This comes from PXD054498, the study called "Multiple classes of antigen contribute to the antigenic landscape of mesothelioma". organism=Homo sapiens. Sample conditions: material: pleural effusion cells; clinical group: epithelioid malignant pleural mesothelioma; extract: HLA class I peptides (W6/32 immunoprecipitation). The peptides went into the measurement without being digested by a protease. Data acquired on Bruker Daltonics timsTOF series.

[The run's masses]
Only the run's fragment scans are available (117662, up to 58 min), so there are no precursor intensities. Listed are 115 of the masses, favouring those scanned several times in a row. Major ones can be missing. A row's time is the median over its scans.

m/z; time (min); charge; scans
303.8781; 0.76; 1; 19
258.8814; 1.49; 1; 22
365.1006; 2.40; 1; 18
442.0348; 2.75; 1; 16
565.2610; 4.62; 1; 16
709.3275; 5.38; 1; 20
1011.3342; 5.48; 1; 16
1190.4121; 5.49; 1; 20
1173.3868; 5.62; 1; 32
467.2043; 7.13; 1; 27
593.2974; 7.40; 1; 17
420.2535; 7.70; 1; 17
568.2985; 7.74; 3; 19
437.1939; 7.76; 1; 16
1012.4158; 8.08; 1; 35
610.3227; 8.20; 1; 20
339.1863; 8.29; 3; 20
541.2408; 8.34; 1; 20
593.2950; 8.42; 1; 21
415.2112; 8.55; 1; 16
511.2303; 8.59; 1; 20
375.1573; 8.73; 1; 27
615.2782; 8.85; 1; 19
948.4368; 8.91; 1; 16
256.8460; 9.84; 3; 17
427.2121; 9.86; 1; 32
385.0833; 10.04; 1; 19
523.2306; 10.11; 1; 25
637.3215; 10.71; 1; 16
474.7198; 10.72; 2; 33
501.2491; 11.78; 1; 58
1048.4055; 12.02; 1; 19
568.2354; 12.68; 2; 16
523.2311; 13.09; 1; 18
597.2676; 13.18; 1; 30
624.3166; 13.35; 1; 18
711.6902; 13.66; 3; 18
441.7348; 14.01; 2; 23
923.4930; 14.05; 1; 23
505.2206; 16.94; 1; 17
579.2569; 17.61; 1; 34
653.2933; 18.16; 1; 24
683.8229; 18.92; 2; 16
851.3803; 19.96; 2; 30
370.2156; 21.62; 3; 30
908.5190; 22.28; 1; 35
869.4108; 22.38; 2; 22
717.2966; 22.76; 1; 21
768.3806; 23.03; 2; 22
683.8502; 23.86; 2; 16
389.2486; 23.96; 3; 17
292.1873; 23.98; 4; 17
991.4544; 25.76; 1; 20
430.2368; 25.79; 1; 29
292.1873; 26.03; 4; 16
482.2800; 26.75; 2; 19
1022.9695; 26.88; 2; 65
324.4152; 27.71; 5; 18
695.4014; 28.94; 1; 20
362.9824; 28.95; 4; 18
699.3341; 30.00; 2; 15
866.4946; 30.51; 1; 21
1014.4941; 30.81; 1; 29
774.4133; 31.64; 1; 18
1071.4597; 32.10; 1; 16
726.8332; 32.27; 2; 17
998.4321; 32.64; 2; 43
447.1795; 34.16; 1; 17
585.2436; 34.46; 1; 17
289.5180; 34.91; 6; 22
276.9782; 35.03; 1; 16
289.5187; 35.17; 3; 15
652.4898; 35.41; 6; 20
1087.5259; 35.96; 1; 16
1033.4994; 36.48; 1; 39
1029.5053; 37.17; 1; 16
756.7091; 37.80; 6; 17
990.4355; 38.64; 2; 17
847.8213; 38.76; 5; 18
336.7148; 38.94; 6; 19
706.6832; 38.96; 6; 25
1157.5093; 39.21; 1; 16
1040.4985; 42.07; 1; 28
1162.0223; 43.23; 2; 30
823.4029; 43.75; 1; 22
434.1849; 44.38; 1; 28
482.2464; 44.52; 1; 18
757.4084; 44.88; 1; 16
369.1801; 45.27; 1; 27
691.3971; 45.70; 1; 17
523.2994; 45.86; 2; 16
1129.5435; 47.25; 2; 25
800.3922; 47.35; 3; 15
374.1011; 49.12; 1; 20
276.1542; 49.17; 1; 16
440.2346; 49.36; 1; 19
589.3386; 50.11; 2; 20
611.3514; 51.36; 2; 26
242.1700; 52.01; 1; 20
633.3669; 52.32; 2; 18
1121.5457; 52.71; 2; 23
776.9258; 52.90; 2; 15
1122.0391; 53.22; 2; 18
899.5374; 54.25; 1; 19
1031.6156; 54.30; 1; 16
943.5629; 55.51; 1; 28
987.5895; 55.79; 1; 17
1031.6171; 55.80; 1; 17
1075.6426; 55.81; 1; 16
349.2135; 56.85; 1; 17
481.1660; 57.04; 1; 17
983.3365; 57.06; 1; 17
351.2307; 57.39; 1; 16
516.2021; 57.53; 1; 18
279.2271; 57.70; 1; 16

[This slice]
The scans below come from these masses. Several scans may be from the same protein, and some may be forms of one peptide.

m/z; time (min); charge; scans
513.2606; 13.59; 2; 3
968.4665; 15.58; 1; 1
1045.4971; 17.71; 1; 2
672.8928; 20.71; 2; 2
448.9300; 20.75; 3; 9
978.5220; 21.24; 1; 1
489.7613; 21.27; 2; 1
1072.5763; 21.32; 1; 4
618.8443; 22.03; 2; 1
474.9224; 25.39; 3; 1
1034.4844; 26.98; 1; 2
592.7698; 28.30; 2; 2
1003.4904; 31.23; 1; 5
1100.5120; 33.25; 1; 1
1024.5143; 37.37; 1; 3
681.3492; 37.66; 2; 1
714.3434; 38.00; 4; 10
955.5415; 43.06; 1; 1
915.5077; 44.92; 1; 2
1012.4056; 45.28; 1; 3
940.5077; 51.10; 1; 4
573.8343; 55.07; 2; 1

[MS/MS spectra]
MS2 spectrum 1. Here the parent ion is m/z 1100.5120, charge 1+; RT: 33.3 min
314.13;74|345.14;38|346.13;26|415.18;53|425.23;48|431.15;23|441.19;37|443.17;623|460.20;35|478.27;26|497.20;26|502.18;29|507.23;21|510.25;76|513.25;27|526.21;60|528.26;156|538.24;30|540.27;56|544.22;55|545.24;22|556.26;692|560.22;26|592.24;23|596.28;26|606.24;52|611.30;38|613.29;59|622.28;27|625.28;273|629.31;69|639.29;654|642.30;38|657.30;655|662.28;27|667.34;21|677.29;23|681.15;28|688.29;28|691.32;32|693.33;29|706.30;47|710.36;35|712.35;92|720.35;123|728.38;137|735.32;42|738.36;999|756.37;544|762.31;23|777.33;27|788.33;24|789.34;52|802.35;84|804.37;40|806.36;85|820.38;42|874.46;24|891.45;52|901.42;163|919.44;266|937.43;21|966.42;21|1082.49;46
First choice: PTDEITVYY (0.99)
Protein: Isoleucine--tRNA ligase, cytoplasmic (IARS1, P41252)
Assigned peaks: 345.14 [y2], 314.13 [b3], 443.17 [b4], 556.26 [b5], 657.30 [b6], 756.37 [b7], 919.44 [b8], 538.24 [b5-H2O], 639.29 [b6-H2O], 738.36 [b7-H2O], 901.42 [b8-H2O], 415.18 [a4], 528.26 [a5], 629.31 [a6], 728.38 [a7], 891.45 [a8], 1082.49 [parent-H2O]

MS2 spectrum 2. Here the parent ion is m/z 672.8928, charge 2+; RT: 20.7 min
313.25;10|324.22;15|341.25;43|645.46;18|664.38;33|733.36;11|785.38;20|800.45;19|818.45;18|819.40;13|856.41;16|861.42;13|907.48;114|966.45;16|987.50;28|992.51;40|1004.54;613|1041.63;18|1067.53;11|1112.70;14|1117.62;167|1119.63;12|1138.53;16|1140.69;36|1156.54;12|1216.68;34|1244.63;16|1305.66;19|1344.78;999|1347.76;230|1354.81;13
First choice: KVLPPNHRVVW (0.75); alternatively KVLPTERTKVSS (0.20)
Protein: Guanine nucleotide exchange factor VAV2 (VAV2, P52735), if the peptide is right
Assigned peaks under the best match: 907.48 [y7], 1004.54 [y8], 1117.62 [y9], 1216.68 [y10], 341.25 [b3], 1041.63 [b9], 1140.69 [b10], 987.50 [y8-NH3], 324.22 [b3-NH3], 313.25 [a3], 1112.70 [a10], 664.38 [parent-NH3^2], 1344.78 [parent]

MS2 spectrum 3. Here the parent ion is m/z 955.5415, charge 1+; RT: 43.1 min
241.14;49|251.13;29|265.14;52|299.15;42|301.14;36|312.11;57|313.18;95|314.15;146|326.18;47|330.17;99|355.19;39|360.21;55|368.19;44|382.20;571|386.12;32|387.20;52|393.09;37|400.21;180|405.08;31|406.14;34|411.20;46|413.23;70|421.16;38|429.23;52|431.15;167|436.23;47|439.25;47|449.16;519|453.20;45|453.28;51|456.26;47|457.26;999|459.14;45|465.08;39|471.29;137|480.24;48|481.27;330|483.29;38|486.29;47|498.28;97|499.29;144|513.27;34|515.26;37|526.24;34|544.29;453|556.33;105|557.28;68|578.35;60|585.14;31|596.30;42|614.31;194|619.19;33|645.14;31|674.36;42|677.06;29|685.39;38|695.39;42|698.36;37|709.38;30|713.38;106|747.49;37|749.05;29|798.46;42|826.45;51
First choice: VVNSVPLDL (0.99)
Protein: Protein mono-ADP-ribosyltransferase PARP14 (PARP14, Q460N5)
Assigned peaks: 360.21 [y3], 457.26 [y4], 556.33 [y5], 313.18 [b3], 400.21 [b4], 499.29 [b5], 439.25 [y4-H2O], 382.20 [b4-H2O], 481.27 [b5-H2O], 471.29 [a5], 301.14 [internal VNS]

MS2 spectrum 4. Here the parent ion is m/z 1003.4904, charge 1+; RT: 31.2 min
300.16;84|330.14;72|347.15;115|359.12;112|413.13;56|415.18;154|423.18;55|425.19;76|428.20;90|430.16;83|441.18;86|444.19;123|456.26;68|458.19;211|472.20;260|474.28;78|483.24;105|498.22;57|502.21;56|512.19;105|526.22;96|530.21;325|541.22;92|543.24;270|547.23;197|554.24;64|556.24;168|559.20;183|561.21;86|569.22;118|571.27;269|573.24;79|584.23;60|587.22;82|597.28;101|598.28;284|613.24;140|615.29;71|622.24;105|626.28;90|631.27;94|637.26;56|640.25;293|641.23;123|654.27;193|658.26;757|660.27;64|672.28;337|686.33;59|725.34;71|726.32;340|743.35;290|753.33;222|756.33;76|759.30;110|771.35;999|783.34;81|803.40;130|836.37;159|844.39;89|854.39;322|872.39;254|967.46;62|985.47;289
First choice: AEVDDQLTI (0.99)
Protein: Nuclear pore complex protein Nup133 (NUP133, Q8WUM0)
Assigned peaks: 474.28 [y4], 803.40 [y7], 300.16 [b3], 415.18 [b4], 530.21 [b5], 658.26 [b6], 771.35 [b7], 872.39 [b8], 456.26 [y4-H2O], 686.33 [y6-H2O], 512.19 [b5-H2O], 640.25 [b6-H2O], 641.23 [b6-NH3], 753.33 [b7-H2O], 854.39 [b8-H2O], 502.21 [a5], 743.35 [a7], 985.47 [parent-H2O], 359.12 [internal DDQ], 458.19 [internal VDDQ], 472.20 [internal DDQL]

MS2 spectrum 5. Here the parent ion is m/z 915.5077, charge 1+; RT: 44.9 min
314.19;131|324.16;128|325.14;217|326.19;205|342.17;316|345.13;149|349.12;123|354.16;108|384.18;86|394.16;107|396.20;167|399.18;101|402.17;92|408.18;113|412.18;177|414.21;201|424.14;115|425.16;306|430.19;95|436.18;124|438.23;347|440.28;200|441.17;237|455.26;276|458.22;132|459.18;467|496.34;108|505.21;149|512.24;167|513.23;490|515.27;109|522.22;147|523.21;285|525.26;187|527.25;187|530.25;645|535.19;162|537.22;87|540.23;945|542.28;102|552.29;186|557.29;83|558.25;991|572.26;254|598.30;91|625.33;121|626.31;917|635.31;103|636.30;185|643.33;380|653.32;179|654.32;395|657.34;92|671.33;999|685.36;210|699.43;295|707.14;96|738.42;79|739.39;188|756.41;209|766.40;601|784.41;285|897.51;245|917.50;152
First choice: SEQGGVLLL (0.99)
Protein: Isoleucine--tRNA ligase, cytoplasmic (IARS1, P41252)
Assigned peaks: 699.43 [y7], 345.13 [b3], 402.17 [b4], 459.18 [b5], 558.25 [b6], 671.33 [b7], 784.41 [b8], 441.17 [b5-H2O], 540.23 [b6-H2O], 653.32 [b7-H2O], 654.32 [b7-NH3], 766.40 [b8-H2O], 530.25 [a6], 643.33 [a7], 756.41 [a8], 897.51 [parent-H2O], 342.17 [internal QGGV]

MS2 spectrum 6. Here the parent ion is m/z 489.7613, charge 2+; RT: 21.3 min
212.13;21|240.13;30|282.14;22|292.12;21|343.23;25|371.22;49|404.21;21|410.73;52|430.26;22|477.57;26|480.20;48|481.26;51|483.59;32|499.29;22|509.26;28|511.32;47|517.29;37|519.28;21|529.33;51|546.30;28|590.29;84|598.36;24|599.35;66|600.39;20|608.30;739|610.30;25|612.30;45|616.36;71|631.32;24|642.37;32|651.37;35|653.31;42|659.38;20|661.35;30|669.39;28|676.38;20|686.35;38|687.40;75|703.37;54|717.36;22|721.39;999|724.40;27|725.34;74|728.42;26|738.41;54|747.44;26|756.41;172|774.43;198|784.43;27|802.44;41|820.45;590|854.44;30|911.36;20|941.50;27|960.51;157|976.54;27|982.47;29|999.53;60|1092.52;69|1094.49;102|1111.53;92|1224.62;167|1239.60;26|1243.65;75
First choice: GTVLKTSSW (0.99)
Protein: Protein mono-ADP-ribosyltransferase PARP14 (PARP14, Q460N5)
Assigned peaks: 292.12 [y2], 480.20 [y4], 608.30 [y5], 721.39 [y6], 820.45 [y7], 410.73 [y7^2], 371.22 [b4], 687.40 [b7], 774.43 [b8], 590.29 [y5-H2O], 703.37 [y6-H2O], 802.44 [y7-H2O], 240.13 [b3-H2O], 669.39 [b7-H2O], 756.41 [b8-H2O], 343.23 [a4], 481.26 [parent-NH3^2], 404.21 [internal KTSS], 430.26 [internal LKTS]

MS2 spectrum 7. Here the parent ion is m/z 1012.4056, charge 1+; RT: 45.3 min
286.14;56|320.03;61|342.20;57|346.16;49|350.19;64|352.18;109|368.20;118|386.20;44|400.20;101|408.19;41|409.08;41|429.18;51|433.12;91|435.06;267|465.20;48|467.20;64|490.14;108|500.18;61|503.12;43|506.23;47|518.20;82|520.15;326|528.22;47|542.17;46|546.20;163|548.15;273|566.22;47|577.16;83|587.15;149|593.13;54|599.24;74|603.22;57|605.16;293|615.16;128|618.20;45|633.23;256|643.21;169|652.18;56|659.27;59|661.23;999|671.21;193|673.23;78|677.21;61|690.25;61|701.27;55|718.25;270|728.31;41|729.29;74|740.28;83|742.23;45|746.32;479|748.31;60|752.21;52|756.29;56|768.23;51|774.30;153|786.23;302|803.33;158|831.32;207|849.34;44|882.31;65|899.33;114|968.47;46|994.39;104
First choice: VEDSDDGIY (0.99)
Protein: Muscle, skeletal receptor tyrosine-protein kinase (MUSK, O15146)
Assigned peaks: 352.18 [y3], 467.20 [y4], 546.20 [b5], 661.23 [b6], 718.25 [b7], 831.32 [b8], 643.21 [b6-H2O], 518.20 [a5], 633.23 [a6], 690.25 [a7], 803.33 [a8], 994.39 [parent-H2O], 286.14 [internal DGI], 433.12 [internal DSDD]

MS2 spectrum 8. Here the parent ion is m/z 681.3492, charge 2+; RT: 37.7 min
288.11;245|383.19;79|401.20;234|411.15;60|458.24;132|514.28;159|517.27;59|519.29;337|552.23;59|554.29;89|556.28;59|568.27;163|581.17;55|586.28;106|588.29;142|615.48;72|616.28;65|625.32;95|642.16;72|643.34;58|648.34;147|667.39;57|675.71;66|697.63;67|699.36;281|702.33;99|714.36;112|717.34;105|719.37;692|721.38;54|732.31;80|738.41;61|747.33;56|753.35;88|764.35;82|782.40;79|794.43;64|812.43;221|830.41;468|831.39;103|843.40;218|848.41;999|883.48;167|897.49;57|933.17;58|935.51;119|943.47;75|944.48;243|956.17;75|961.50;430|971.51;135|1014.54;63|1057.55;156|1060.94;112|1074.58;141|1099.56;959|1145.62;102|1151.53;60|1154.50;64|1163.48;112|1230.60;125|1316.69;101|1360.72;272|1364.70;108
First choice: SEALLEAEKQML (0.99)
Protein: Protein mono-ADP-ribosyltransferase PARP14 (PARP14, Q460N5)
Assigned peaks: 519.29 [y4], 648.34 [y5], 719.37 [y6], 848.41 [y7], 961.50 [y8], 1074.58 [y9], 1145.62 [y10], 288.11 [b3], 401.20 [b4], 514.28 [b5], 643.34 [b6], 714.36 [b7], 843.40 [b8], 971.51 [b9], 1099.56 [b10], 1230.60 [b11], 702.33 [y6-NH3], 830.41 [y7-H2O], 831.39 [y7-NH3], 943.47 [y8-H2O], 944.48 [y8-NH3], 1057.55 [y9-NH3], 383.19 [b4-H2O], 625.32 [b6-H2O]

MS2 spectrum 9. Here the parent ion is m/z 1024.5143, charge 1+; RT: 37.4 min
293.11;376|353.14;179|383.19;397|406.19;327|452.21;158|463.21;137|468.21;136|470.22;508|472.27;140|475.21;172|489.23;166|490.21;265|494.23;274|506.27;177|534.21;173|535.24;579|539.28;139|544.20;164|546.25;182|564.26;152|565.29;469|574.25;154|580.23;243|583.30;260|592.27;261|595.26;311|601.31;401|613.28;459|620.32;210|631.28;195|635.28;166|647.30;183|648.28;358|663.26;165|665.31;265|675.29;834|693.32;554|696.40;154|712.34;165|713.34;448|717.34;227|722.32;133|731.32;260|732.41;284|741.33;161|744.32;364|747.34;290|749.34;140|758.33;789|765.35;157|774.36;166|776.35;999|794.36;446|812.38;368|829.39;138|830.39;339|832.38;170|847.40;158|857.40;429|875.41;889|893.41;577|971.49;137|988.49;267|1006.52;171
First choice: YELEGTTVL (0.99)
Protein: Protein mono-ADP-ribosyltransferase PARP14 (PARP14, Q460N5)
Assigned peaks: 732.41 [y7], 293.11 [b2], 406.19 [b3], 535.24 [b4], 592.27 [b5], 693.32 [b6], 794.36 [b7], 893.41 [b8], 472.27 [y5-H2O], 601.31 [y6-H2O], 574.25 [b5-H2O], 675.29 [b6-H2O], 776.35 [b7-H2O], 875.41 [b8-H2O], 564.26 [a5], 665.31 [a6], 1006.52 [parent-H2O]

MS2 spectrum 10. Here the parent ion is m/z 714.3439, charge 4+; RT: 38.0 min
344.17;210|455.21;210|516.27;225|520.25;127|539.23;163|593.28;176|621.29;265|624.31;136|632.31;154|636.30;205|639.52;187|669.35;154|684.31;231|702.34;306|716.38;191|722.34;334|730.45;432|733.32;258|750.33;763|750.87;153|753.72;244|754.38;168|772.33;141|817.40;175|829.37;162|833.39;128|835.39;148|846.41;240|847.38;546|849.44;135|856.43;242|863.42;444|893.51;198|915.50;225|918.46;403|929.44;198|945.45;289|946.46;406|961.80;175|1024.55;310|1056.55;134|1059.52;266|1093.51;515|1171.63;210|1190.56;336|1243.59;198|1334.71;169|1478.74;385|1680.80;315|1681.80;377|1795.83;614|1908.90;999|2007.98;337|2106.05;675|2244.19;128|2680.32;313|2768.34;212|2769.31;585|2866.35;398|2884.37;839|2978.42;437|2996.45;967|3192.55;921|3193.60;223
First choice: no reliable match

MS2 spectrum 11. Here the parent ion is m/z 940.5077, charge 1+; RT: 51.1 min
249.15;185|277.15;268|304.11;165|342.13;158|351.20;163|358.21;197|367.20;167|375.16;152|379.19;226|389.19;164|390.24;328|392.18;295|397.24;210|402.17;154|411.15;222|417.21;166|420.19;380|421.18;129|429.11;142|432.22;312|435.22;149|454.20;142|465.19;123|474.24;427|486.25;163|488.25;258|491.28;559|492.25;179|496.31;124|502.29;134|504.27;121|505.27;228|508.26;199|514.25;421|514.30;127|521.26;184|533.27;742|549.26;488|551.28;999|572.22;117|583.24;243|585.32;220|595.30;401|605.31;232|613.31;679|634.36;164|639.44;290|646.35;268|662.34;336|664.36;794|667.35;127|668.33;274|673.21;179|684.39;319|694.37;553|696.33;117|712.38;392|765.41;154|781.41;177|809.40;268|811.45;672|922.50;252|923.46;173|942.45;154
First choice: YIITGGGFL (0.99)
Protein: Protein mono-ADP-ribosyltransferase PARP14 (PARP14, Q460N5)
Assigned peaks: 551.28 [y6], 664.36 [y7], 277.15 [b2], 390.24 [b3], 491.28 [b4], 662.34 [b7], 809.40 [b8], 533.27 [y6-H2O], 646.35 [y7-H2O], 249.15 [a2], 634.36 [a7], 781.41 [a8], 922.50 [parent-H2O]

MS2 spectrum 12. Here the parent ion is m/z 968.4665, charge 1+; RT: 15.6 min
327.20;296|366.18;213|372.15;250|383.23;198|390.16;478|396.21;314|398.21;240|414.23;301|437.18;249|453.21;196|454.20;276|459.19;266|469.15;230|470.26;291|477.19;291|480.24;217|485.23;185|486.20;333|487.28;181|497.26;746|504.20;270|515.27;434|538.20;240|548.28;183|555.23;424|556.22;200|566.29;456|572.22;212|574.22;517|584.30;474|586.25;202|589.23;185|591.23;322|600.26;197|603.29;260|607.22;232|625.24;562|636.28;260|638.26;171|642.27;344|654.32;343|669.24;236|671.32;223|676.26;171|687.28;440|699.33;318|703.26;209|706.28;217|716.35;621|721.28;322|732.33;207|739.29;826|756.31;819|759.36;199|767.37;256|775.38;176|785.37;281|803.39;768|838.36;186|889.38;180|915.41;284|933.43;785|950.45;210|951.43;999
First choice: IVNSTSNSF (0.99)
Protein: Protein mono-ADP-ribosyltransferase PARP14 (PARP14, Q460N5)
Assigned peaks: 454.20 [y4], 555.23 [y5], 642.27 [y6], 756.31 [y7], 327.20 [b3], 414.23 [b4], 515.27 [b5], 716.35 [b7], 803.39 [b8], 625.24 [y6-NH3], 739.29 [y7-NH3], 838.36 [y8-NH3], 497.26 [b5-H2O], 584.30 [b6-H2O], 699.33 [b7-NH3], 785.37 [b8-H2O], 487.28 [a5], 775.38 [a8], 950.45 [parent-H2O], 951.43 [parent-NH3], 390.16 [internal NSTS]

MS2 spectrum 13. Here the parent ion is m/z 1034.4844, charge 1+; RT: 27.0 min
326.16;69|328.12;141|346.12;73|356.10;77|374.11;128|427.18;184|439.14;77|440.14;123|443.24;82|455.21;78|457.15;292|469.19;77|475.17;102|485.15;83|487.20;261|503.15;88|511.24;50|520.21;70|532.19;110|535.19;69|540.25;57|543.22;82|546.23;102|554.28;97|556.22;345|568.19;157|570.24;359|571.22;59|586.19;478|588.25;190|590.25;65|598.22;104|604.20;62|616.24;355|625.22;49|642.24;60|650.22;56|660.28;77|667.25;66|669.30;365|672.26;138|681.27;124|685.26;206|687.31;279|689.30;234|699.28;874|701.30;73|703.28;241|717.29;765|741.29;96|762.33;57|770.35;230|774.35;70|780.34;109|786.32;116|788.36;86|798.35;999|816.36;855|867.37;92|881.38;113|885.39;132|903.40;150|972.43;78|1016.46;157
First choice: LEEDETVSL (0.99)
Protein: Isoleucine--tRNA ligase, cytoplasmic (IARS1, P41252)
Assigned peaks: 487.20 [b4], 616.24 [b5], 717.29 [b6], 816.36 [b7], 903.40 [b8], 774.35 [y7-H2O], 469.19 [b4-H2O], 598.22 [b5-H2O], 699.28 [b6-H2O], 798.35 [b7-H2O], 885.39 [b8-H2O], 588.25 [a5], 689.30 [a6], 788.36 [a7], 1016.46 [parent-H2O], 328.12 [internal DET-H2O], 346.12 [internal DET], 356.10 [internal EED-H2O], 374.11 [internal EED], 475.17 [internal EDET], 503.15 [internal EEDE]

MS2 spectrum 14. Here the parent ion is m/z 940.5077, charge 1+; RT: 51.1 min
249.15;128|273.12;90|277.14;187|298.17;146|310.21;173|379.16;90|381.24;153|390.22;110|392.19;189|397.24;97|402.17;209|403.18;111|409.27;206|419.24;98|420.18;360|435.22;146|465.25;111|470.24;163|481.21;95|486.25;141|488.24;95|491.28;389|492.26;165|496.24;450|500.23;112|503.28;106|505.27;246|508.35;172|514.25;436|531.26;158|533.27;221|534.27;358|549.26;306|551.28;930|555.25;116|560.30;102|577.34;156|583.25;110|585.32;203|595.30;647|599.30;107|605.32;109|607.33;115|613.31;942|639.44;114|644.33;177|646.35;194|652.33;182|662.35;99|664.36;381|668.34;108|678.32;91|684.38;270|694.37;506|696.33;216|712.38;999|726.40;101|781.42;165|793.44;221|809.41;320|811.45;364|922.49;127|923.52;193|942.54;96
The same precursor as scan 11 and at about the same time. Shared peaks include scan 11's b4, b7, b8, y6 and y7.
First choice: YIITGGGFL (0.99)
Protein: Protein mono-ADP-ribosyltransferase PARP14 (PARP14, Q460N5)
Assigned peaks: 551.28 [y6], 664.36 [y7], 491.28 [b4], 605.32 [b6], 662.35 [b7], 809.41 [b8], 533.27 [y6-H2O], 646.35 [y7-H2O], 644.33 [b7-H2O], 249.15 [a2], 781.42 [a8], 922.49 [parent-H2O]

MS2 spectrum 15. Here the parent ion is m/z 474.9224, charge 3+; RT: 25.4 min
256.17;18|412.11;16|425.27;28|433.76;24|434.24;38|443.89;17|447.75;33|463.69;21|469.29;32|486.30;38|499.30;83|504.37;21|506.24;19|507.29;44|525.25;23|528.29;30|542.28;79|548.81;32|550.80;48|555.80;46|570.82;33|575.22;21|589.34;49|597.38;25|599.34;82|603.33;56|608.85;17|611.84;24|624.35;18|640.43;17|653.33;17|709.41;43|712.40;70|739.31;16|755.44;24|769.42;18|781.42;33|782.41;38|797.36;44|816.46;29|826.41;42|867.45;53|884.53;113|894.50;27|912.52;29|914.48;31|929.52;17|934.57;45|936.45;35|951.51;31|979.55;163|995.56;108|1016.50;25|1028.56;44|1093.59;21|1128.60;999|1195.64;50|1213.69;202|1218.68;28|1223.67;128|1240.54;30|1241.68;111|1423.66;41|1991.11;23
First choice: VRVNKDSLTDLY (0.95)
Protein: Ashwin (C2orf49, Q9BVC5)
Assigned peaks: 624.35 [y5], 826.41 [y7], 256.17 [b2], 469.29 [b4], 597.38 [b5], 712.40 [b6], 912.52 [b8], 507.29 [b9^2], 1128.60 [b10], 1241.68 [b11], 936.45 [y8-H2O], 653.33 [y11-H2O^2], 781.42 [b7-H2O], 782.41 [b7-NH3], 894.50 [b8-H2O], 447.75 [b8-H2O^2], 995.56 [b9-H2O], 555.80 [b10-H2O^2], 1223.67 [b11-H2O], 884.53 [a8], 1213.69 [a11]

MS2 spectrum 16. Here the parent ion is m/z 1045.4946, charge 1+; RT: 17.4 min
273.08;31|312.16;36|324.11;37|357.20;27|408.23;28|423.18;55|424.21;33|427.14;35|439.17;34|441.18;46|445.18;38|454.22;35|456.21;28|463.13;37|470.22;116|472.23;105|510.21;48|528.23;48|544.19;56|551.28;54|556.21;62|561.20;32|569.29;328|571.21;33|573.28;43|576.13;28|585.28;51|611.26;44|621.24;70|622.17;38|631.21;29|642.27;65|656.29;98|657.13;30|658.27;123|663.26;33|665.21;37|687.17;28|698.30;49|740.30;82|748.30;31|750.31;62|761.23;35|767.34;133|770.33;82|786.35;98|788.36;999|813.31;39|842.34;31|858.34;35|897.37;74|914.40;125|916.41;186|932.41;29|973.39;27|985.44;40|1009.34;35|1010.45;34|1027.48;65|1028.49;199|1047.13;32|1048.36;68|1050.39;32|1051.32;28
First choice: KEPDVSEEL (0.99)
Protein: Protein mono-ADP-ribosyltransferase PARP14 (PARP14, Q460N5)
Assigned peaks: 788.36 [y7], 470.22 [b4], 569.29 [b5], 914.40 [b8], 770.33 [y7-H2O], 551.28 [b5-H2O], 767.34 [b7-H2O], 897.37 [b8-NH3], 1027.48 [parent-H2O], 1028.49 [parent-NH3], 528.23 [internal PDVSE]

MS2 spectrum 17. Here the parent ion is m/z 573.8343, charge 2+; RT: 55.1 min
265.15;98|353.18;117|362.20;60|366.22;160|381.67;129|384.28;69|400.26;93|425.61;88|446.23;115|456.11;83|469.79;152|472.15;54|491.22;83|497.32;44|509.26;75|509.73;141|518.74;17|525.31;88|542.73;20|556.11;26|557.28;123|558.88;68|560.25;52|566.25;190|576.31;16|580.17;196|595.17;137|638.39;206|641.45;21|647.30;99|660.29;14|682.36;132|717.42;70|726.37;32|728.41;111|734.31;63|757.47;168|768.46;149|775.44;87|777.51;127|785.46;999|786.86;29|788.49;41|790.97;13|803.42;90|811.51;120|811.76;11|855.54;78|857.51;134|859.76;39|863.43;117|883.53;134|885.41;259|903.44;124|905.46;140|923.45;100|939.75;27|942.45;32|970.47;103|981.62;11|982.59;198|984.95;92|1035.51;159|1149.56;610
First choice: KIWPLFPVF (0.99)
Protein: DCN1-like protein 4 (DCUN1D4, Q92564)
Assigned peaks: 265.15 [y2], 362.20 [y3], 509.26 [y4], 905.46 [y7], 525.31 [b4], 638.39 [b5], 785.46 [b6], 768.46 [b6-NH3], 400.26 [a3], 497.32 [a4], 757.47 [a6]

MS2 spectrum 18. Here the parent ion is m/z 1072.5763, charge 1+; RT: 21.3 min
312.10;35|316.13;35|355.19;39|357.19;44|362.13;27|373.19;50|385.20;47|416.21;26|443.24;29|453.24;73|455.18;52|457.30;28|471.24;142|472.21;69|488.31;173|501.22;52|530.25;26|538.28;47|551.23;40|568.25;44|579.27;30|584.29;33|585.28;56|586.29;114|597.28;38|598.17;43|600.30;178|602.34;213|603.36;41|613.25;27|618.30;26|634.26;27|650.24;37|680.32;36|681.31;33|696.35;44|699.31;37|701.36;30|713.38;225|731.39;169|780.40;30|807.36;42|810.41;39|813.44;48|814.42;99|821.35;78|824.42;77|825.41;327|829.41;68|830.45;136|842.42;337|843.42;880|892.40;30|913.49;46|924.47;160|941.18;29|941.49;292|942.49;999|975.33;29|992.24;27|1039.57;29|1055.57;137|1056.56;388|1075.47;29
First choice: IEVENKEVL (0.99)
Protein: Protein mono-ADP-ribosyltransferase PARP14 (PARP14, Q460N5)
Assigned peaks: 488.31 [y4], 602.34 [y5], 731.39 [y6], 830.45 [y7], 471.24 [b4], 585.28 [b5], 713.38 [b6], 842.42 [b7], 941.49 [b8], 813.44 [y7-NH3], 942.49 [y8-NH3], 453.24 [b4-H2O], 568.25 [b5-NH3], 696.35 [b6-NH3], 824.42 [b7-H2O], 825.41 [b7-NH3], 924.47 [b8-NH3], 814.42 [a7], 913.49 [a8], 1055.57 [parent-NH3], 472.21 [internal EVEN], 501.22 [internal ENKE], 603.36 [y5 iso1]

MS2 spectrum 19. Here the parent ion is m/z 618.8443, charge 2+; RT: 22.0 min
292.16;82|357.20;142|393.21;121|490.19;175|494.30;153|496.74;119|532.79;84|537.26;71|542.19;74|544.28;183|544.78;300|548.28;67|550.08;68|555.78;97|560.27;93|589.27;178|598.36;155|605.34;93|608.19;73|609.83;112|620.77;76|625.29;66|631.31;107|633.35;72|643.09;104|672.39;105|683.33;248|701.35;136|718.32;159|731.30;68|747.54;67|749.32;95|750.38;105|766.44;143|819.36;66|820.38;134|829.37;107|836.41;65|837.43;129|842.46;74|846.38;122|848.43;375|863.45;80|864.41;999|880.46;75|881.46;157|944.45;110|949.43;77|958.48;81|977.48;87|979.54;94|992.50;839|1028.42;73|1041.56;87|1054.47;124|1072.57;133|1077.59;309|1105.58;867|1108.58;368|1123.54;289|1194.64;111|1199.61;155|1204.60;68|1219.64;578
First choice: KEVNETYKLL (0.99)
Protein: Protein mono-ADP-ribosyltransferase PARP14 (PARP14, Q460N5)
Assigned peaks: 766.44 [y6], 880.46 [y7], 979.54 [y8], 1108.58 [y9], 357.20 [b3], 701.35 [b6], 864.41 [b7], 992.50 [b8], 496.74 [b8^2], 1105.58 [b9], 863.45 [y7-NH3], 683.33 [b6-H2O], 846.38 [b7-H2O], 544.28 [b9-H2O^2], 544.78 [b9-NH3^2], 836.41 [a7], 1077.59 [a9], 609.83 [parent-H2O^2], 393.21 [internal TYK]

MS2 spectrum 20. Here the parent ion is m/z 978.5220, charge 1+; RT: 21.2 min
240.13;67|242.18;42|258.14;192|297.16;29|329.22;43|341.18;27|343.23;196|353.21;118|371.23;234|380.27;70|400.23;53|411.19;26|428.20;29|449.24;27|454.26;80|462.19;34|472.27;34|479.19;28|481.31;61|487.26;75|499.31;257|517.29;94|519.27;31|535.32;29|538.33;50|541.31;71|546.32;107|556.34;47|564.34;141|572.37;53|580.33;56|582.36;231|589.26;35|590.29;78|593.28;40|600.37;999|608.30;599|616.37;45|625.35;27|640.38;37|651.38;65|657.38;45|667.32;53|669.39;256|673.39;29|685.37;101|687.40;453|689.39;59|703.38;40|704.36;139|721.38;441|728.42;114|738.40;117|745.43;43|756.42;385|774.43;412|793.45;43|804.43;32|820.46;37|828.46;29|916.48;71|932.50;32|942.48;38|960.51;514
The same neutral mass as scan 6, in a different charge state and at about the same time. Recurring here: that scan's b4, b7, b8, y5, y6 and y7.
First choice: GTVLKTSSW (0.99)
Protein: Protein mono-ADP-ribosyltransferase PARP14 (PARP14, Q460N5)
Assigned peaks: 608.30 [y5], 721.38 [y6], 820.46 [y7], 258.14 [b3], 371.23 [b4], 499.31 [b5], 600.37 [b6], 687.40 [b7], 774.43 [b8], 462.19 [y4-H2O], 590.29 [y5-H2O], 703.38 [y6-H2O], 704.36 [y6-NH3], 353.21 [b4-H2O], 481.31 [b5-H2O], 582.36 [b6-H2O], 669.39 [b7-H2O], 756.42 [b8-H2O], 343.23 [a4], 572.37 [a6], 960.51 [parent-H2O], 242.18 [internal LK]

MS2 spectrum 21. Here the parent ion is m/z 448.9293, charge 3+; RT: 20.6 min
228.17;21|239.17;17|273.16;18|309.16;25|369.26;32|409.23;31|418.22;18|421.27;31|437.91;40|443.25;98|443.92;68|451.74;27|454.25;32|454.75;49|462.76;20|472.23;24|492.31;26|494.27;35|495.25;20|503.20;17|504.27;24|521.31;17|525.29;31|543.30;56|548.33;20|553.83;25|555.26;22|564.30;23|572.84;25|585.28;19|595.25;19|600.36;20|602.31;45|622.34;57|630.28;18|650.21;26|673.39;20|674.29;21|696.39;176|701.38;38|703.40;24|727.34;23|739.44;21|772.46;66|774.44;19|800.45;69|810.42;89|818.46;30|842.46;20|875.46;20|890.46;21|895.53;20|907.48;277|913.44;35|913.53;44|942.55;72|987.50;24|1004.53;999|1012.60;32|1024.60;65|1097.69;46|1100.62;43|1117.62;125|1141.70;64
First choice: KVLPPNHRVVW (0.99)
Protein: Guanine nucleotide exchange factor VAV2 (VAV2, P52735)
Assigned peaks: 696.39 [y5], 810.42 [y6], 907.48 [y7], 454.25 [y7^2], 1004.53 [y8], 1117.62 [y9], 228.17 [b2], 942.55 [b8], 521.31 [b9^2], 890.46 [y7-NH3], 987.50 [y8-NH3], 421.27 [b4-NH3], 1024.60 [b9-NH3], 443.25 [parent-NH3^3], 309.16 [internal PPN], 602.31 [internal PPNHR], 701.38 [internal PPNHRV], 703.40 [internal PNHRVV]

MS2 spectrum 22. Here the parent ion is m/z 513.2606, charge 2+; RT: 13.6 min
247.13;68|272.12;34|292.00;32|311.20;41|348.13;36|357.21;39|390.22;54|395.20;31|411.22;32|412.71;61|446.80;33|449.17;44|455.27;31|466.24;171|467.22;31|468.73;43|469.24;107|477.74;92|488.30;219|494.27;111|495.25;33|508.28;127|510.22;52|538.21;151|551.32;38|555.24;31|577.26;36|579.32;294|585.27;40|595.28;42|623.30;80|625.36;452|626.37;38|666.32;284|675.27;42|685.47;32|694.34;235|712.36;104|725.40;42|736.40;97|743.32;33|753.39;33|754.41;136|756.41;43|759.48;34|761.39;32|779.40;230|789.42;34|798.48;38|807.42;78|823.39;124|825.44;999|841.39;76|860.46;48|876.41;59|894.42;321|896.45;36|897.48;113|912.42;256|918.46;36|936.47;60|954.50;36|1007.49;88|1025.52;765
First choice: AEAEHKIDL (0.99)
Protein: Catechol O-methyltransferase domain-containing protein 1 (COMTD1, Q86VU5)
Assigned peaks: 247.13 [y2], 488.30 [y4], 625.36 [y5], 754.41 [y6], 825.44 [y7], 954.50 [y8], 477.74 [y8^2], 272.12 [b3], 538.21 [b5], 666.32 [b6], 779.40 [b7], 894.42 [b8], 736.40 [y6-H2O], 807.42 [y7-H2O], 936.47 [y8-H2O], 468.73 [y8-H2O^2], 469.24 [y8-NH3^2], 761.39 [b7-H2O], 876.41 [b8-H2O], 510.22 [a5], 1025.52 [parent], 357.21 [internal KID], 395.20 [internal EHK], 466.24 [internal AEHK], 494.27 [internal HKID], 508.28 [internal EHKI], 626.37 [y5 iso1]

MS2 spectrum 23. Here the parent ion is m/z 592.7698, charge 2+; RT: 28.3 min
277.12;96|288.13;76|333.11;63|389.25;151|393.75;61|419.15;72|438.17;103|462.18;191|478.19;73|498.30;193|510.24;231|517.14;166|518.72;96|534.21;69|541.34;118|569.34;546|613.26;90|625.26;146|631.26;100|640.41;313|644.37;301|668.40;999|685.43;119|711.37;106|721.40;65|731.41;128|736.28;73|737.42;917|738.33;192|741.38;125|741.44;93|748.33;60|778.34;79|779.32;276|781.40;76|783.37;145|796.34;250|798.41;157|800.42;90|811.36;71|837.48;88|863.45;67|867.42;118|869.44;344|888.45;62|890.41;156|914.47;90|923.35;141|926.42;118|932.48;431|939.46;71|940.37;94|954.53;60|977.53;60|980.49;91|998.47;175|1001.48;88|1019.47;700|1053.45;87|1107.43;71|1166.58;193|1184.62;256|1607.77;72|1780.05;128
First choice: WEAGTHEELL (0.90)
Protein: Mitochondrial potassium channel ATP-binding subunit (ABCB8, Q9NUT2)
Assigned peaks: 741.38 [y6], 798.41 [y7], 869.44 [y8], 998.47 [y9], 940.37 [b8], 1053.45 [b9], 980.49 [y9-H2O], 288.13 [a2]

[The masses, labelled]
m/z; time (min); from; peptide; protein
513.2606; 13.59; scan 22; AEAEHKIDL; COMTD1
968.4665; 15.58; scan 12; IVNSTSNSF; PARP14
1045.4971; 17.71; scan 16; KEPDVSEEL; PARP14
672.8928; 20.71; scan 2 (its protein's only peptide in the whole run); KVLPPNHRVVW (uncertain); VAV2, if the peptide is right (rests on one peptide)
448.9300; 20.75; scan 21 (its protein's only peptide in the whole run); KVLPPNHRVVW; VAV2 (rests on one peptide)
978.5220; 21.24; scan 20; GTVLKTSSW; PARP14
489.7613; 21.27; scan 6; GTVLKTSSW; PARP14
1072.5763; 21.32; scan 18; IEVENKEVL; PARP14
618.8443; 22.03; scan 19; KEVNETYKLL; PARP14
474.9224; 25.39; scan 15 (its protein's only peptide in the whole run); VRVNKDSLTDLY; C2orf49 (rests on one peptide)
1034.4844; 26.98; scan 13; LEEDETVSL; IARS1
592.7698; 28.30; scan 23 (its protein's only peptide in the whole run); WEAGTHEELL; ABCB8 (rests on one peptide)
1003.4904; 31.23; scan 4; AEVDDQLTI; NUP133
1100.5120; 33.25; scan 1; PTDEITVYY; IARS1
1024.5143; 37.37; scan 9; YELEGTTVL; PARP14
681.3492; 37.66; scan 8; SEALLEAEKQML; PARP14
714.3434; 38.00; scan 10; unlabelled; -
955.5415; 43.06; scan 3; VVNSVPLDL; PARP14
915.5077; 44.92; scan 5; SEQGGVLLL; IARS1
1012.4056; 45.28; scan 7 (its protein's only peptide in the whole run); VEDSDDGIY; MUSK (rests on one peptide)
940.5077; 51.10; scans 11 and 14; YIITGGGFL; PARP14
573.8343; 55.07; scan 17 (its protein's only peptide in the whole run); KIWPLFPVF; DCUN1D4 (rests on one peptide)

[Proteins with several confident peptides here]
- Scans 1, 5 and 13: 3 peptides of Isoleucine--tRNA ligase, cytoplasmic (IARS1, P41252). These scans cover residues 212-220, 1005-1013 and 1092-1100 of its 1262 residues.
- Scans 3, 6, 8, 9, 11, 12, 14, 16, 18, 19 and 20: 9 peptides of Protein mono-ADP-ribosyltransferase PARP14 (PARP14, Q460N5). These scans cover residues 116-124, 568-576, 582-593, 601-609, 652-661, 1031-1039, 1074-1082, 1244-1252 and 1285-1293 of its 1801 residues.